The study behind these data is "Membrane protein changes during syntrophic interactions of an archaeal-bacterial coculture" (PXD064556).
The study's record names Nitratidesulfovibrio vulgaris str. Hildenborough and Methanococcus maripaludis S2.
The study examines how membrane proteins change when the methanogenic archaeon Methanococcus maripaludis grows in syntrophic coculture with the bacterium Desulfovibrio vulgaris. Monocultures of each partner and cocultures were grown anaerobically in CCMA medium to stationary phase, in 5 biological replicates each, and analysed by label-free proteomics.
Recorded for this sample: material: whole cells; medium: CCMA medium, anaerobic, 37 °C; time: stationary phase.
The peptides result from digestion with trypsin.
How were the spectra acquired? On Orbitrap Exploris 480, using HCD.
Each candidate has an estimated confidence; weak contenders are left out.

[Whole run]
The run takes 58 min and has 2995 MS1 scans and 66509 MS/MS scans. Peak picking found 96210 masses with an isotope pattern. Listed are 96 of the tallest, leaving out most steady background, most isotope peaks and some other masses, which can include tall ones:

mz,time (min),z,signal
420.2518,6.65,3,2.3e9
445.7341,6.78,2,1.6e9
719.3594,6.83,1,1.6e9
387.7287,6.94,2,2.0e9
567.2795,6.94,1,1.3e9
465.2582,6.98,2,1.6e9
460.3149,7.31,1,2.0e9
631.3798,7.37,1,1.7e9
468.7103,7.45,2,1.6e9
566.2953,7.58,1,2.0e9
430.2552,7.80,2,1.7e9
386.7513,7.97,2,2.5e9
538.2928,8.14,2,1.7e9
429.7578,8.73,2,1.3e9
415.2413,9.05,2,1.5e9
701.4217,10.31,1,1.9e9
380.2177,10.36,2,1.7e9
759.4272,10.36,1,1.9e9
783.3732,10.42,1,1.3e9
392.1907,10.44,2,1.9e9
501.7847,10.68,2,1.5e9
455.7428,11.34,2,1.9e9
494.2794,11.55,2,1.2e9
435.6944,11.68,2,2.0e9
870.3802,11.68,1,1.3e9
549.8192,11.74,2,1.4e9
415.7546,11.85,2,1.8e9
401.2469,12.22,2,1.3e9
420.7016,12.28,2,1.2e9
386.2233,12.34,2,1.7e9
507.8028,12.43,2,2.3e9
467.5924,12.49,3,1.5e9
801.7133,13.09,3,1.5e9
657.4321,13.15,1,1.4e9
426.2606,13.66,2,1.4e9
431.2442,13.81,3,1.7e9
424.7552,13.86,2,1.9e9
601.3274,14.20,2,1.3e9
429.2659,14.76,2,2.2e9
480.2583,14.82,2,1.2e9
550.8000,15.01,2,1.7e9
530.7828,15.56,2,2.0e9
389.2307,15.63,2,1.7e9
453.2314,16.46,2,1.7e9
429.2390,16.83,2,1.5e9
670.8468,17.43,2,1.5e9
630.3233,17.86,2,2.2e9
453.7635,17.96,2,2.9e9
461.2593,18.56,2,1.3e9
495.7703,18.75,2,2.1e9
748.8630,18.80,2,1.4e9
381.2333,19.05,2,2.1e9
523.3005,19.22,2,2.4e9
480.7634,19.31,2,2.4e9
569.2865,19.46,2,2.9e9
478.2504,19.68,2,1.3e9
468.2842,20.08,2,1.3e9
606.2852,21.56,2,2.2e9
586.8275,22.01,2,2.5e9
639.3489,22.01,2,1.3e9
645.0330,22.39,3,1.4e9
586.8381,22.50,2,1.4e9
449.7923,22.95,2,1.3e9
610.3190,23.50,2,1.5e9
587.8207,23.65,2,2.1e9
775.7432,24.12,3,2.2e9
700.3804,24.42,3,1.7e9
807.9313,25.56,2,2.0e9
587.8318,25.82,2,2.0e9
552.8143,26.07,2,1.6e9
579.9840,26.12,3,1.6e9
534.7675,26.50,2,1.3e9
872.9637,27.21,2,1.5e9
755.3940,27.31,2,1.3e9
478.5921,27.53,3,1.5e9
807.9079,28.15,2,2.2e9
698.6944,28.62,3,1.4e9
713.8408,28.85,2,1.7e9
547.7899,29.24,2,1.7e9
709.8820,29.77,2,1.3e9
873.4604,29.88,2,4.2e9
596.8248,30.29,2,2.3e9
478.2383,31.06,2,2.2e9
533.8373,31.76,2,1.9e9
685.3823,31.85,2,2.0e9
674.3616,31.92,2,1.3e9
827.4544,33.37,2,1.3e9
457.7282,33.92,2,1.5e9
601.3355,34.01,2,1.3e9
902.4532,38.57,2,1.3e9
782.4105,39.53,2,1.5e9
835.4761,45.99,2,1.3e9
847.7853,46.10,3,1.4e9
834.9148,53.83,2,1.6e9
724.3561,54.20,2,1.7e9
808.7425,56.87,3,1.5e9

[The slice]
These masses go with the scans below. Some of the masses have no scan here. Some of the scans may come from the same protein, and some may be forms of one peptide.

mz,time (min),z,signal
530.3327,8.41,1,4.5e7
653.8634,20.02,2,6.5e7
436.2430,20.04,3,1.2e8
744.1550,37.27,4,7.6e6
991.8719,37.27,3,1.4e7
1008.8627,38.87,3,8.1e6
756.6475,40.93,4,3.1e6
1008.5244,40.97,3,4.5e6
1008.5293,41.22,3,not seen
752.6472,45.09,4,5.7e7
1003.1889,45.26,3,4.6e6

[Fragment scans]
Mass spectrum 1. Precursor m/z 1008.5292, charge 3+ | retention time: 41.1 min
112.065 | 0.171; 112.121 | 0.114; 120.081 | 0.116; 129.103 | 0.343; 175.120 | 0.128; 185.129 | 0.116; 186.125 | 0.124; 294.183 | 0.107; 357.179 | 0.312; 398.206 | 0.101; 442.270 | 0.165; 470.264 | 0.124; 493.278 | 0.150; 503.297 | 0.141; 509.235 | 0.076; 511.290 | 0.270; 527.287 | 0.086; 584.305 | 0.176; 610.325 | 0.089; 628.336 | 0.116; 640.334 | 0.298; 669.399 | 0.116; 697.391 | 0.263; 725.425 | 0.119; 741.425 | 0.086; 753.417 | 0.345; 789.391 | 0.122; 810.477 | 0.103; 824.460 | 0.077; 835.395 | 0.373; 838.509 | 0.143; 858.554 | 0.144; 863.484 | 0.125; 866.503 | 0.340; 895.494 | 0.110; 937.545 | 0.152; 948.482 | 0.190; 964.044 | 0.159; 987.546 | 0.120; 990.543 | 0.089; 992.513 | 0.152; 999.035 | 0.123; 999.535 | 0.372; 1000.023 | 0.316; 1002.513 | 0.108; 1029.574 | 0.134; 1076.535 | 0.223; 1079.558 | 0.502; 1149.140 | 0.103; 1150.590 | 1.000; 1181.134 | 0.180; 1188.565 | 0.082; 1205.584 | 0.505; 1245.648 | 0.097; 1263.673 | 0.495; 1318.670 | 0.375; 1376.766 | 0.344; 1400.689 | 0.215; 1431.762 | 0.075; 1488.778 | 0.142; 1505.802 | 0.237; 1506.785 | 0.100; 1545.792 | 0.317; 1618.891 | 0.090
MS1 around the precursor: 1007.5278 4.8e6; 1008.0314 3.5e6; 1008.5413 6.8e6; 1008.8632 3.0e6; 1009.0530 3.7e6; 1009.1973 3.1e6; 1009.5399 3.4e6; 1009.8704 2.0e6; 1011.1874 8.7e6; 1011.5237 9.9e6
Ions assigned:
120.081	F immonium
175.120	y1
964.044	y19^2
1002.513	precursor-H2O^3
1029.574	y20^2
1149.140	y23-CH4SO^2
1181.134	y23^2
1245.648	y24^2
Peptide call: GLTDFEGM[+15.9949]VMGSVAHGVLHQSTVPVLVAR - low
Protein: Universal stress protein family (DVU_0423, Q72EZ5, Nitratidesulfovibrio vulgaris), if the peptide is right

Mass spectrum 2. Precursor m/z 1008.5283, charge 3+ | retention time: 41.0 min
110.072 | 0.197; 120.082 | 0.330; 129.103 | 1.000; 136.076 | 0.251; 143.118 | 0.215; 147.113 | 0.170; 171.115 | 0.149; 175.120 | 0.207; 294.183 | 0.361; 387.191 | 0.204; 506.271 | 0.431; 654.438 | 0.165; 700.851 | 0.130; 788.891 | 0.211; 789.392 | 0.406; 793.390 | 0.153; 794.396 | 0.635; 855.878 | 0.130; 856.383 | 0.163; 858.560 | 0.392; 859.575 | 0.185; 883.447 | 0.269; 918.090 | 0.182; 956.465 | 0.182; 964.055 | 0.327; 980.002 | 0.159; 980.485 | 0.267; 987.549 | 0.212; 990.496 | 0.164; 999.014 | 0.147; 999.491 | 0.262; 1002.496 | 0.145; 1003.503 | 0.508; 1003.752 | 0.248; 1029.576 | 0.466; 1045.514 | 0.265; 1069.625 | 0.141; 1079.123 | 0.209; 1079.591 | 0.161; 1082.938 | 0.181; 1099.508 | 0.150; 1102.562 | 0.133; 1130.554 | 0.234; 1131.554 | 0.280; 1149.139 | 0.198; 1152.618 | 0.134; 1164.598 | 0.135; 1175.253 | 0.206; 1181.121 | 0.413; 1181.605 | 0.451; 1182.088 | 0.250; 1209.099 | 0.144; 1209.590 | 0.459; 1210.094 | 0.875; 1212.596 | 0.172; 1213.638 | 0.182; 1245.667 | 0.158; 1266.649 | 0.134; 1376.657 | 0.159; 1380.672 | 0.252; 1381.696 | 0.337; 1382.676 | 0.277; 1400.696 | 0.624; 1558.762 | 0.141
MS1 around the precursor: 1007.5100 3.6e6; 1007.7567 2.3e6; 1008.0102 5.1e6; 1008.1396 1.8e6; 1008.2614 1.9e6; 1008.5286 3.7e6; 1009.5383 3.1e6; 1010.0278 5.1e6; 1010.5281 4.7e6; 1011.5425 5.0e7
Ions assigned:
110.072	H immonium
120.082	F immonium
143.118	a2
171.115	b2
175.120	y1
387.191	b4
654.438	y6
964.055	y19^2
1029.576	y20^2
1069.625	y10
1079.123	y21^2
1149.139	y23-CH4SO^2
1152.618	y22^2
1181.121	y23^2
1245.667	y24^2
1380.672	b27-H2O^2
Peptide call: GLTDFEGM[+15.9949]VMGSVAHGVLHQSTVPVLVAR - high
Protein: Universal stress protein family (DVU_0423, Q72EZ5, Nitratidesulfovibrio vulgaris)

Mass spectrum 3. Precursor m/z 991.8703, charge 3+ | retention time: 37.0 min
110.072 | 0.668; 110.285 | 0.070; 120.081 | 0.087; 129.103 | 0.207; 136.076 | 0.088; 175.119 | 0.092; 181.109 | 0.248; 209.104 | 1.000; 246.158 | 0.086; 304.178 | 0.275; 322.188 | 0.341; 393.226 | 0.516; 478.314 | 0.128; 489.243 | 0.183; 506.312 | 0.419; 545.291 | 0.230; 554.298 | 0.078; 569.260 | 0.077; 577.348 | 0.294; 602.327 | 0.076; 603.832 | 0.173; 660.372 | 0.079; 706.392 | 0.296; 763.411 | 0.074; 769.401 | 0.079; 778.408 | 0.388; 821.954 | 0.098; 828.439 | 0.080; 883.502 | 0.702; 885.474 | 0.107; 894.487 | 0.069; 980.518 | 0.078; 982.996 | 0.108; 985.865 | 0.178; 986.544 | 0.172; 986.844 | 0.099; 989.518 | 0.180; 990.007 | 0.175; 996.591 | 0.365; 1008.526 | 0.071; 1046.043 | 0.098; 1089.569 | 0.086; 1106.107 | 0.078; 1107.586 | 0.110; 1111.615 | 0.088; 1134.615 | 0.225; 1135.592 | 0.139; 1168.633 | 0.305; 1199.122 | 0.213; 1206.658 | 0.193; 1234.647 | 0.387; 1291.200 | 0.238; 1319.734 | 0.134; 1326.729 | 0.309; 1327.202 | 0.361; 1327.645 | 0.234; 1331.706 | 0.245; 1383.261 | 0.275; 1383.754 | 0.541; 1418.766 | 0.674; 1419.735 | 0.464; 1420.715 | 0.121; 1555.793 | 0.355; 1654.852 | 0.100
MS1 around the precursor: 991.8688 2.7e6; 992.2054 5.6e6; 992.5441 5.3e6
Ions assigned:
110.072	H immonium
136.076	Y immonium
175.119	y1
181.109	a2
209.104	b2
246.158	y2
304.178	b3-H2O
322.188	b3
393.226	b4
478.314	a5
489.243	y5
506.312	b5
545.291	b12-H2O^2
554.298	b12^2
577.348	b6
602.327	y6
603.832	b13^2
660.372	b14^2
706.392	b7
763.411	b8
769.401	y15-H2O^2
778.408	y15^2
821.954	b17^2
883.502	y9
894.487	b18-H2O^2
980.518	b20-H2O^2
985.865	precursor-H2O^3
989.518	b20^2
996.591	y10
1008.526	b11
1046.043	b21^2
1089.569	b12-H2O
1106.107	y22^2
1107.586	b12
1111.615	y11
1134.615	y23^2
1168.633	y12
1199.122	y24^2
1206.658	b13
1234.647	y25^2
1291.200	y26^2
1319.734	b14
1326.729	y27^2
1331.706	y13
1383.261	y28^2
1383.754	y28^2 iso1
1418.766	y29^2
1555.793	y15
1654.852	y16
Peptide call: HALALAEGGSTVVLVHSYGDIPALIGGEAR - very high
Protein: Universal stress protein family (DVU_0423, Q72EZ5, Nitratidesulfovibrio vulgaris)

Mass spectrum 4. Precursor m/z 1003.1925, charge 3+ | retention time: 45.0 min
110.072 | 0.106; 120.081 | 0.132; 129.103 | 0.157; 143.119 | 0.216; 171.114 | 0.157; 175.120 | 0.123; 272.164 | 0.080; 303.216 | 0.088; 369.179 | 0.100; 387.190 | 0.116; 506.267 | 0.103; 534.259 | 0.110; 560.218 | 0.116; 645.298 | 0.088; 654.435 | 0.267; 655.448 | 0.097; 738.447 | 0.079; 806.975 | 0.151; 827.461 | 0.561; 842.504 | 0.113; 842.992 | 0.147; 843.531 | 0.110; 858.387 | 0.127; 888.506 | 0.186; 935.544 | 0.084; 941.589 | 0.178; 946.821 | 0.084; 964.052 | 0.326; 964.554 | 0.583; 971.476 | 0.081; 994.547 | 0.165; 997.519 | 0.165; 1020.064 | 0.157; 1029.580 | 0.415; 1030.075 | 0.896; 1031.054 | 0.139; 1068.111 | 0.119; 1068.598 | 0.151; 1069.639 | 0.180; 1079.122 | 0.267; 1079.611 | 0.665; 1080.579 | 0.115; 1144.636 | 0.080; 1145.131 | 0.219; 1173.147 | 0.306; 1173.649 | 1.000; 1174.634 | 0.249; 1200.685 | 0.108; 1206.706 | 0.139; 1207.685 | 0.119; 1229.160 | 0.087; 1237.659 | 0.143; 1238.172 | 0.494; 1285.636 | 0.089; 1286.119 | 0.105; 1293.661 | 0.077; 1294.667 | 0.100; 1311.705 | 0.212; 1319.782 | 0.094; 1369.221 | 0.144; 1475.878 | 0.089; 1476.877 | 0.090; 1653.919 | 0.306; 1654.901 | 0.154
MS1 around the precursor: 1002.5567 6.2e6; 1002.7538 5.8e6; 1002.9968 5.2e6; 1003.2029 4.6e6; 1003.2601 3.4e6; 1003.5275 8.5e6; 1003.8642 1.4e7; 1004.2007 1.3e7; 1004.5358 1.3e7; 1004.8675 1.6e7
Compared with scan 2, the neutral mass is about 16.01 Da lighter. Recurring here: that scan's b2, b4, y1, y6, y10, y19^2, y20^2 and y21^2. Moved by the same mass, divided by the ion's charge: that scan's y22^2 to 1144.636, y24^2 to 1237.659.
Ions assigned:
110.072	H immonium
120.081	F immonium
143.119	a2
171.114	b2
175.120	y1
272.164	b3
369.179	b4-H2O
387.190	b4
506.267	a5
534.259	b5
645.298	b6-H2O
654.435	y6
738.447	y14^2
806.975	y15^2
842.504	y16^2
935.544	y18^2
941.589	y9
964.052	y19^2
964.554	y19^2 iso1
997.519	precursor-NH3^3
1029.580	y20^2
1030.075	y20^2 iso1
1069.639	y10
1079.122	y21^2
1144.636	y22^2
1173.147	y23^2
1206.706	y11
1229.160	y24-NH3^2
1237.659	y24^2
1319.782	y12
1475.878	y14
1476.877	y14 iso1
Peptide call: GLTDFEGMVMGSVAHGVLHQSTVPVLVAR - very high
Protein: Universal stress protein family (DVU_0423, Q72EZ5, Nitratidesulfovibrio vulgaris)

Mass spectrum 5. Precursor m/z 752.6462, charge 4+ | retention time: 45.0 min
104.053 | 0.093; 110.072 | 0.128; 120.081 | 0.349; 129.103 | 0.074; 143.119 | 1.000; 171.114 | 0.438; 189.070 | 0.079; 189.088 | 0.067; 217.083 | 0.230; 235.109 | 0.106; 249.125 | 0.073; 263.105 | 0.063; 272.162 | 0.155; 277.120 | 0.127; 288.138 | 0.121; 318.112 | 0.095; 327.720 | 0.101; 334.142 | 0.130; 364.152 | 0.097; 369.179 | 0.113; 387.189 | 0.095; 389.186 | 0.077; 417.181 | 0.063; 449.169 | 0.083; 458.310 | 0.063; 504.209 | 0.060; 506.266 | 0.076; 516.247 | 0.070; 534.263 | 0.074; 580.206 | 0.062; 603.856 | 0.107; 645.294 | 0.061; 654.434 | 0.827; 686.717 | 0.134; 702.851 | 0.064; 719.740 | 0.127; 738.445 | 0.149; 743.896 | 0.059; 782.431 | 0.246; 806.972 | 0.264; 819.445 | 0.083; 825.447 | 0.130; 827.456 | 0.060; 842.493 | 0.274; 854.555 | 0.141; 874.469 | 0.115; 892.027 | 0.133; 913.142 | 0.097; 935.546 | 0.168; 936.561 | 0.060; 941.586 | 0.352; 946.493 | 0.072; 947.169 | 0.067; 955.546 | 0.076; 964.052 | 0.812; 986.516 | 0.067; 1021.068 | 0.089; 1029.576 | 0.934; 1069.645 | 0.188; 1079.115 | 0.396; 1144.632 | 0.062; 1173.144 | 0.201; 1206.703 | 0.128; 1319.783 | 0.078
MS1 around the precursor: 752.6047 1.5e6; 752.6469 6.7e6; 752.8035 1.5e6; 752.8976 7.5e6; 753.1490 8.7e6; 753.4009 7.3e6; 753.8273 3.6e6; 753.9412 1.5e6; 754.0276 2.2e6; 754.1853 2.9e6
The same neutral mass as scan 4, at another charge and at about the same time. Shared peaks include that scan's y15^2, y16^2, y18^2, y19^2, y20^2, y21^2, y22^2 and y23^2.
Ions assigned:
104.053	M immonium
110.072	H immonium
120.081	F immonium
143.119	a2
171.114	b2
189.070	int(GM)
189.088	int(ST)
217.083	int(TD)
235.109	int(DF-CO)
249.125	int(FE-CO)
263.105	int(DF)
272.162	b3
277.120	int(FE)
288.138	int(GMV)
318.112	int(EGM)
327.720	y6^2
334.142	int(FEG)
364.152	int(TDF)
369.179	b4-H2O
387.189	b4
417.181	int(EGMV)
449.169	int(DFEG)
458.310	y4
506.266	a5
516.247	b5-H2O
534.263	b5
603.856	y11^2
645.294	b6-H2O
654.434	y6
686.717	y20^3
719.740	y21^3
738.445	y14^2
782.431	y23^3
806.972	y15^2
825.447	y24^3
842.493	y16^2
854.555	y8
874.469	y25^3
892.027	y17^2
935.546	y18^2
941.586	y9
946.493	y27^3
955.546	y19-NH3^2
964.052	y19^2
1021.068	y20-NH3^2
1029.576	y20^2
1069.645	y10
1079.115	y21^2
1144.632	y22^2
1173.144	y23^2
1206.703	y11
1319.783	y12
Peptide call: GLTDFEGMVMGSVAHGVLHQSTVPVLVAR - very high
Protein: Universal stress protein family (DVU_0423, Q72EZ5, Nitratidesulfovibrio vulgaris)

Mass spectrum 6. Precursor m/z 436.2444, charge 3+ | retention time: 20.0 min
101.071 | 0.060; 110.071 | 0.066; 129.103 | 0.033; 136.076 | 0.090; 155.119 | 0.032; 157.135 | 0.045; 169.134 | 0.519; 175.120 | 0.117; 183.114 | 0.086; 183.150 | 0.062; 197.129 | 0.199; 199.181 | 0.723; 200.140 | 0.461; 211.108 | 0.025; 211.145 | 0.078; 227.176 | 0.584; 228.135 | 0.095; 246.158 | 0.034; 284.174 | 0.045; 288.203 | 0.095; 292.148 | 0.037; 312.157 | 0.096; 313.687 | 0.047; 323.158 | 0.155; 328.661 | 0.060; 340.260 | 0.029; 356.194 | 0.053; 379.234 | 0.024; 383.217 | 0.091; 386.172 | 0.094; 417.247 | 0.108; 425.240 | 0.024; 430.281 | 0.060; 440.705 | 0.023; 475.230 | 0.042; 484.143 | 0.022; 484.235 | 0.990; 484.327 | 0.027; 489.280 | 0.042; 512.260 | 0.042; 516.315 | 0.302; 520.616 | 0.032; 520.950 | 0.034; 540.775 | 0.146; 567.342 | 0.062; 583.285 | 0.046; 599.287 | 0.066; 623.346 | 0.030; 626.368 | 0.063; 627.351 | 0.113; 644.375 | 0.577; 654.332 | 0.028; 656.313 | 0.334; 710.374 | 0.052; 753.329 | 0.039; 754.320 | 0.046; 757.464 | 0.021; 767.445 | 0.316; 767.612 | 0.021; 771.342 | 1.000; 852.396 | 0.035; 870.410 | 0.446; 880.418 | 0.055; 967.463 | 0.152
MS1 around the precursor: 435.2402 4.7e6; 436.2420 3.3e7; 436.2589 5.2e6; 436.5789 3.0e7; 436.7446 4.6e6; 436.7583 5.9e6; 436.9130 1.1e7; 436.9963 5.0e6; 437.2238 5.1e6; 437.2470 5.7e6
Ions assigned:
110.071	H immonium
169.134	int(PV-CO)
175.120	y1
183.150	int(LP-CO)
197.129	int(PV)
199.181	a2
211.145	int(LP)
227.176	b2
246.158	y2
312.157	int(PVD)
323.158	y9^3
328.661	y6^2
340.260	b3
383.217	y3
386.172	y7^2
425.240	int(LPVD)
475.230	y9-H2O^2
484.235	y9^2
512.260	y4
540.775	y10^2
599.287	y5
656.313	y6
753.329	y7-H2O
754.320	y7-NH3
771.342	y7
852.396	y8-H2O
870.410	y8
967.463	y9
Peptide call: ILLPVDGSEHAR - very high
Protein: Universal stress protein family (DVU_0423, Q72EZ5, Nitratidesulfovibrio vulgaris)
Further peaks fit a co-eluting peptide: NLQVELR [z=2] - b2 228.135, y2 288.203, b3 356.194, y3 417.247, y4 516.315, y5 644.375, y6 757.464

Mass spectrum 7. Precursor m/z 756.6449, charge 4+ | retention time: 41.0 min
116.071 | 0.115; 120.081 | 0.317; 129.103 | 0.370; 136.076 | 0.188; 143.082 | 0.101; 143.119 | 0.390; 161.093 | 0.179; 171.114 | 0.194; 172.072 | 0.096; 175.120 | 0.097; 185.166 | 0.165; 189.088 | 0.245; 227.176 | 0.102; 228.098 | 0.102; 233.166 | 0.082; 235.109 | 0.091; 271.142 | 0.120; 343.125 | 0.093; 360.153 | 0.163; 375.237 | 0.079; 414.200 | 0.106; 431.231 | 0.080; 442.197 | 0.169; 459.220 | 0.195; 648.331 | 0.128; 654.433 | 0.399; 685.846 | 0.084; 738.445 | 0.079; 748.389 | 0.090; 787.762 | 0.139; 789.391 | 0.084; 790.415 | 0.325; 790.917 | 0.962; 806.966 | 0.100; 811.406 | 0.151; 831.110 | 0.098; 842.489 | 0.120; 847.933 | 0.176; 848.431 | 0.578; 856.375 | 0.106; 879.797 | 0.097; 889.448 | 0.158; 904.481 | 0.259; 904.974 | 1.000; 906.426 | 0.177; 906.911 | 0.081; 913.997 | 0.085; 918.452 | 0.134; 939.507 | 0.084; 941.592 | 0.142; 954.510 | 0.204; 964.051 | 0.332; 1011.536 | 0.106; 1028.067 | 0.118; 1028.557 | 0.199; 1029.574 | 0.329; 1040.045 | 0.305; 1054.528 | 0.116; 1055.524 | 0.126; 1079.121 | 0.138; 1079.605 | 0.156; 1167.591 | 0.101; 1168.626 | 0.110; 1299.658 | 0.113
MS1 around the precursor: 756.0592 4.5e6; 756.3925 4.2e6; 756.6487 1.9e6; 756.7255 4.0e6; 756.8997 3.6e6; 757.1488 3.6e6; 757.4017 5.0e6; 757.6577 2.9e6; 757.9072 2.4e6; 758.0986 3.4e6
The same neutral mass as scan 2, at another charge and at about the same time. The peaks in common include scan 2's b2, y1, y6, y19^2, y20^2 and y21^2.
Ions assigned:
120.081	F immonium
143.119	a2
171.114	b2
175.120	y1
654.433	y6
738.445	y14^2
787.762	y23^3
806.966	y15^2
842.489	y16^2
879.797	y25^3
941.592	y9
964.051	y19^2
1029.574	y20^2
1079.121	y21^2
Peptide call: GLTDFEGM[+15.9949]VMGSVAHGVLHQSTVPVLVAR - high
Protein: Universal stress protein family (DVU_0423, Q72EZ5, Nitratidesulfovibrio vulgaris)
Further peaks fit a co-eluting peptide: STGNVIDPLAMIDKYGTDSLR [z=3] - b2 189.088, b4 360.153, y3 375.237, b5 459.220, y6 648.331, y9 1054.528

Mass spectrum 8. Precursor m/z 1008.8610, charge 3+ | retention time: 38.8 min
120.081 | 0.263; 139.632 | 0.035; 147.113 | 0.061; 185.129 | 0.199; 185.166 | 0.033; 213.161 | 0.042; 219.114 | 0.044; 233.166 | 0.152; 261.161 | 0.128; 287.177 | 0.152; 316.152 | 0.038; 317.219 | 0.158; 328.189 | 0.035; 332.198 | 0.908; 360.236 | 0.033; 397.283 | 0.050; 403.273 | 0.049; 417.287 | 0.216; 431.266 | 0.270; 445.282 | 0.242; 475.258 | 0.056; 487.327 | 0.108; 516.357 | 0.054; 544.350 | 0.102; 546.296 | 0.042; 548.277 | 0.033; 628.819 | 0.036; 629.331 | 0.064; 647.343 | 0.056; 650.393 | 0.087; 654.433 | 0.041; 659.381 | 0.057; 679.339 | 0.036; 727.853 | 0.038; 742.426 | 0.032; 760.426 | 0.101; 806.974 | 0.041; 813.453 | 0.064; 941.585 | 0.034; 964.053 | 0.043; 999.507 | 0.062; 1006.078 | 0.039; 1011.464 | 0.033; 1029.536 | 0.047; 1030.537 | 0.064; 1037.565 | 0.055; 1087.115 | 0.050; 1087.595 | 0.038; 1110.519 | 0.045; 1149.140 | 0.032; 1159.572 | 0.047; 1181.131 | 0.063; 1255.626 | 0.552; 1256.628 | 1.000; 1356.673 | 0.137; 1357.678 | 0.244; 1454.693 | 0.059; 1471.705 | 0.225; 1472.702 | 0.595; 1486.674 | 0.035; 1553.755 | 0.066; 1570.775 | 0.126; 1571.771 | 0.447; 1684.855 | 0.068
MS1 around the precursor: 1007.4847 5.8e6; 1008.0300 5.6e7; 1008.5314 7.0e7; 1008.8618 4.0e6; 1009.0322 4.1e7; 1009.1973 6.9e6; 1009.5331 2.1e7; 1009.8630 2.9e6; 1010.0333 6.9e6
Ions assigned:
120.081	F immonium
654.433	y6
806.974	y15^2
941.585	y9
964.053	y19^2
1037.565	y20^2
1087.115	y21^2
1149.140	y23-CH4SO^2
1181.131	y23^2
Peptide call: GLTDFEGMVM[+15.9949]GSVAHGVLHQSTVPVLVAR via the M+1 peak - moderate
Protein: Universal stress protein family (DVU_0423, Q72EZ5, Nitratidesulfovibrio vulgaris), if the peptide is right

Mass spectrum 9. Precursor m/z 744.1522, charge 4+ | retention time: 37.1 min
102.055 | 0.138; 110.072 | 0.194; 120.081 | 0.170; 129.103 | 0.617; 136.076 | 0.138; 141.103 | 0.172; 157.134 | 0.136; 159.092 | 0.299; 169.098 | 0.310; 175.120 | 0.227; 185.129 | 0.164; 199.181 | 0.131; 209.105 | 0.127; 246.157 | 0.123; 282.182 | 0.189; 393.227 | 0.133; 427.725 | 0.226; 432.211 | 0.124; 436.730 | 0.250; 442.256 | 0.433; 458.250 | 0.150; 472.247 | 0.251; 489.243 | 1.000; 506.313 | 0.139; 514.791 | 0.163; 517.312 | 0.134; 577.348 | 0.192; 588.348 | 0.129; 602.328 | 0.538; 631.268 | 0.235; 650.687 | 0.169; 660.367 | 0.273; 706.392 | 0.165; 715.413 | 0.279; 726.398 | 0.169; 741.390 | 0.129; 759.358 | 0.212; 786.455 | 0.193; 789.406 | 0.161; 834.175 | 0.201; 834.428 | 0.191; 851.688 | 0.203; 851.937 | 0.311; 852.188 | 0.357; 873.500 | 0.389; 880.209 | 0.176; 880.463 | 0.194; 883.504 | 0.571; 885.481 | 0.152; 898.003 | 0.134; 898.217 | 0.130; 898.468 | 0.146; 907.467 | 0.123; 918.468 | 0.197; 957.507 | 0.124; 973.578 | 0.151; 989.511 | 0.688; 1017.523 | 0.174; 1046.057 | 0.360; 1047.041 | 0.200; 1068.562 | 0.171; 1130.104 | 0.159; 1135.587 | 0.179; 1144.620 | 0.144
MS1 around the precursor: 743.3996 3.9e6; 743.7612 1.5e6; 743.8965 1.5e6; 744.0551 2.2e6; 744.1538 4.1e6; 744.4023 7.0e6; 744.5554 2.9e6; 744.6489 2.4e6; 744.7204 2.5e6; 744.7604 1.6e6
Same neutral mass as scan 3, at another charge and at about the same time. Shared peaks include that scan's b14^2, b20^2, b21^2, y1, y2, y5, y6 and y9.
Ions assigned:
102.055	E immonium
110.072	H immonium
136.076	Y immonium
141.103	int(PA-CO)
157.134	int(AL-CO)
169.098	int(PA)
175.120	y1
185.129	int(AL)
209.105	b2
246.157	y2
282.182	int(IPA)
393.227	b4
442.256	y9^2
489.243	y5
506.313	b5
577.348	b6
602.328	y6
660.367	b14^2
706.392	b7
715.413	y7
786.455	y8
883.504	y9
907.467	b10
989.511	b20^2
1046.057	b21^2
1130.104	b23^2
Peptide call: HALALAEGGSTVVLVHSYGDIPALIGGEAR - very high
Protein: Universal stress protein family (DVU_0423, Q72EZ5, Nitratidesulfovibrio vulgaris)

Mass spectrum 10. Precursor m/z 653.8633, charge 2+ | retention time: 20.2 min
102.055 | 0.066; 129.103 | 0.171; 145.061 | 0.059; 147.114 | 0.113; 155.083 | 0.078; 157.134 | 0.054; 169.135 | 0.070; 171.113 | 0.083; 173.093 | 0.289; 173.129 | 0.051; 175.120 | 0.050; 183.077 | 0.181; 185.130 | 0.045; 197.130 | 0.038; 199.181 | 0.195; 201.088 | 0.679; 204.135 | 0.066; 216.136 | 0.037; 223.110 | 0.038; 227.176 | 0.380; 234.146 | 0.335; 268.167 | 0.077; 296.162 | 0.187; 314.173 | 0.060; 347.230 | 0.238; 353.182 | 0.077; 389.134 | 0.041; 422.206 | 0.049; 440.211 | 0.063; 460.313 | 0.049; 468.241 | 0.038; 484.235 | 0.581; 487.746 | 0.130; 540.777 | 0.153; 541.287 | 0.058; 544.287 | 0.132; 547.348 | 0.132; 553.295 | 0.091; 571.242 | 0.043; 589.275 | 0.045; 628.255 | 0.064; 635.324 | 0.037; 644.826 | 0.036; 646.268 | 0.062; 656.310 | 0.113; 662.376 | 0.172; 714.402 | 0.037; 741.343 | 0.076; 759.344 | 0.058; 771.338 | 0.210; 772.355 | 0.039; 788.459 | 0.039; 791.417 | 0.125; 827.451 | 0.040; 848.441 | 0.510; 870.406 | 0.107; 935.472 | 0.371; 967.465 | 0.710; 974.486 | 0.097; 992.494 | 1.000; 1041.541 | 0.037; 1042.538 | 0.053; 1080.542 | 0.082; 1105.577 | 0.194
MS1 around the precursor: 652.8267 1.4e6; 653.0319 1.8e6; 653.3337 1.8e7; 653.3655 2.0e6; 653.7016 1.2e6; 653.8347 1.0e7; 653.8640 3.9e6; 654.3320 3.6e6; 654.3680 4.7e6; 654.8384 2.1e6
Same neutral mass as scan 6, in a different charge state and at about the same time. Recurring here: scan 6's b2, y1, y6, y7, y8, y9, y9^2 and y10^2.
Ions assigned:
102.055	E immonium
175.120	y1
199.181	a2
227.176	b2
389.134	int(DGSE)
484.235	y9^2
540.777	y10^2
656.310	y6
771.338	y7
870.406	y8
967.465	y9
1080.542	y10
Peptide call: ILLPVDGSEHAR - very high
Protein: Universal stress protein family (DVU_0423, Q72EZ5, Nitratidesulfovibrio vulgaris)
Further peaks fit a co-eluting peptide: EALGSGEDSIISK [z=2] - y1 147.114, b2 201.088, y2 234.146, b3 314.173, y3 347.230, y4 460.313, y5 547.348, y6 662.376, y7 791.417, y8 848.441, y9 935.472, y10 992.494, y11 1105.577

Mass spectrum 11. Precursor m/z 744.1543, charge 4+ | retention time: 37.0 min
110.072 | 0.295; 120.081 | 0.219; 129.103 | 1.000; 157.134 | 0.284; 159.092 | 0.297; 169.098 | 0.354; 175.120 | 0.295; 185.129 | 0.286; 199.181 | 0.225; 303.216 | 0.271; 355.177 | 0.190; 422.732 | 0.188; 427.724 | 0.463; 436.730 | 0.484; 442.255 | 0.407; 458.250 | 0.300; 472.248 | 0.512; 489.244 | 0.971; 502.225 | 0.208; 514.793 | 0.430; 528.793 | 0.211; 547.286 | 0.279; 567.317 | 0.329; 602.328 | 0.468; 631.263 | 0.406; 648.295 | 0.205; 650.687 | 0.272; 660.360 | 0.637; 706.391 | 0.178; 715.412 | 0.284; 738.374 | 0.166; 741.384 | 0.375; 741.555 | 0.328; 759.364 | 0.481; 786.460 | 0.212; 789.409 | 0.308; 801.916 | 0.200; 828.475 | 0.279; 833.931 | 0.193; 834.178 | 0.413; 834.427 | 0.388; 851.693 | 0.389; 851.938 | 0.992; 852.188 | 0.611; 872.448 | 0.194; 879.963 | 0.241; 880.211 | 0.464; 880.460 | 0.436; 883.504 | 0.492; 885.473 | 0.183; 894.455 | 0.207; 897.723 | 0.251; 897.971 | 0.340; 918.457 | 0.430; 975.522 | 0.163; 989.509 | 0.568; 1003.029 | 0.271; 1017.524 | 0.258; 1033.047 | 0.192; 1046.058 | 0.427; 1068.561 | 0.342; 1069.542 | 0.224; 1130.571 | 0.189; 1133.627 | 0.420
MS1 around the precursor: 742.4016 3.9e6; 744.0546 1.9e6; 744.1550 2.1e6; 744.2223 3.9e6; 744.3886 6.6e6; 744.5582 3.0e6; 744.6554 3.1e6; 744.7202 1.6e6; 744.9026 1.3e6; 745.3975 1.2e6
Same neutral mass as scan 3, at another charge and at about the same time. Recurring here: scan 3's b7, b20^2, b21^2, y1, y5, y6 and y9.
Ions assigned:
110.072	H immonium
175.120	y1
442.255	y9^2
489.244	y5
602.328	y6
706.391	b7
715.412	y7
883.504	y9
989.509	b20^2
1046.058	b21^2
Peptide call: HALALAEGGSTVVLVHSYGDIPALIGGEAR - high
Protein: Universal stress protein family (DVU_0423, Q72EZ5, Nitratidesulfovibrio vulgaris)

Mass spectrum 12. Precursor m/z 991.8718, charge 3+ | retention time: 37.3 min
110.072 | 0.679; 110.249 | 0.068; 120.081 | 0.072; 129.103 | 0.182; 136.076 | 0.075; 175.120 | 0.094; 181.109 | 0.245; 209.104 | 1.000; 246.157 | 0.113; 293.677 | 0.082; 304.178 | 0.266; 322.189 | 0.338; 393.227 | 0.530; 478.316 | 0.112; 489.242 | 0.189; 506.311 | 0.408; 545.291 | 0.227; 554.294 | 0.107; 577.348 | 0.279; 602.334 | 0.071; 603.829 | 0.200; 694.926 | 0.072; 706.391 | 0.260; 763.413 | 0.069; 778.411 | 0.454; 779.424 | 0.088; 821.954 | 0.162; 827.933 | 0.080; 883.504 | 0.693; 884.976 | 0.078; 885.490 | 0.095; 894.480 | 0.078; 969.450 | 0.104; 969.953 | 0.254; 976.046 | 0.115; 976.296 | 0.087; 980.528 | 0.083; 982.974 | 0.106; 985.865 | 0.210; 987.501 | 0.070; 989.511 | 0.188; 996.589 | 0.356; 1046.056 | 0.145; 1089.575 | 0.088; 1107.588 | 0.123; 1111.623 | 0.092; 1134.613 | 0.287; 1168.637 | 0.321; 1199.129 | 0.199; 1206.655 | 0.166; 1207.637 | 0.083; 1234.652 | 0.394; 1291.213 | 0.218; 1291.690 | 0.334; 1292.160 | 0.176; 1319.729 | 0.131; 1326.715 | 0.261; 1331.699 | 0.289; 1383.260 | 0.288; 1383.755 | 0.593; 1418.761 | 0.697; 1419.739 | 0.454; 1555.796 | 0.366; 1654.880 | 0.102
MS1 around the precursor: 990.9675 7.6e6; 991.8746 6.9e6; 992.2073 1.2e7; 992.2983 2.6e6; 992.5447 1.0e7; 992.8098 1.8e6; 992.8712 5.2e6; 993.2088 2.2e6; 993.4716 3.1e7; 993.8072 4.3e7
The same precursor as scan 3 and at about the same time. Shared peaks include that scan's y15^2, y16, y23^2, y24^2, y25^2, y27^2, y28^2 and y29^2.
Ions assigned:
110.072	H immonium
136.076	Y immonium
175.120	y1
181.109	a2
209.104	b2
246.157	y2
304.178	b3-H2O
322.189	b3
393.227	b4
478.316	a5
489.242	y5
506.311	b5
545.291	b12-H2O^2
554.294	b12^2
577.348	b6
602.334	y6
603.829	b13^2
706.391	b7
763.413	b8
778.411	y15^2
821.954	b17^2
827.933	y16^2
883.504	y9
894.480	b18-H2O^2
985.865	precursor-H2O^3
989.511	b20^2
996.589	y10
1046.056	b21^2
1089.575	b12-H2O
1107.588	b12
1111.623	y11
1134.613	y23^2
1168.637	y12
1199.129	y24^2
1206.655	b13
1234.652	y25^2
1291.213	b27-H2O^2
1319.729	b14
1326.715	y27^2
1331.699	y13
1383.260	y28^2
1383.755	y28^2 iso1
1418.761	y29^2
1555.796	y15
1654.880	y16
Peptide call: HALALAEGGSTVVLVHSYGDIPALIGGEAR - very high
Protein: Universal stress protein family (DVU_0423, Q72EZ5, Nitratidesulfovibrio vulgaris)

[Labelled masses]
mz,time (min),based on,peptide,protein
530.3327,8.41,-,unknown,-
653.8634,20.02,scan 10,ILLPVDGSEHAR,Universal stress protein family (Q72EZ5)
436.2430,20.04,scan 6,ILLPVDGSEHAR,Universal stress protein family (Q72EZ5)
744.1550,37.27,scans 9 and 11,HALALAEGGSTVVLVHSYGDIPALIGGEAR,Universal stress protein family (Q72EZ5)
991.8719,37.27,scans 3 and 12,HALALAEGGSTVVLVHSYGDIPALIGGEAR,Universal stress protein family (Q72EZ5)
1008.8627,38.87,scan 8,GLTDFEGMVM[+15.9949]GSVAHGVLHQSTVPVLVAR via the M+1 peak (uncertain),"Universal stress protein family (Q72EZ5), if the peptide is right"
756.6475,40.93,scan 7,GLTDFEGM[+15.9949]VMGSVAHGVLHQSTVPVLVAR,Universal stress protein family (Q72EZ5)
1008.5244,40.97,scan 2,GLTDFEGM[+15.9949]VMGSVAHGVLHQSTVPVLVAR,Universal stress protein family (Q72EZ5)
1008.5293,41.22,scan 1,GLTDFEGM[+15.9949]VMGSVAHGVLHQSTVPVLVAR (uncertain),"Universal stress protein family (Q72EZ5), if the peptide is right"
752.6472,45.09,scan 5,GLTDFEGMVMGSVAHGVLHQSTVPVLVAR,Universal stress protein family (Q72EZ5)
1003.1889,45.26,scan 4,GLTDFEGMVMGSVAHGVLHQSTVPVLVAR,Universal stress protein family (Q72EZ5)

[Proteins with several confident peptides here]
- Scans 2, 3, 4, 5, 6, 7, 9, 10, 11 and 12: 3 peptides of Universal stress protein family (DVU_0423, Q72EZ5, Nitratidesulfovibrio vulgaris). These scans cover residues 8-19, 24-53 and 113-141 of its 141 residues. Scans 1 and 8 may belong here too.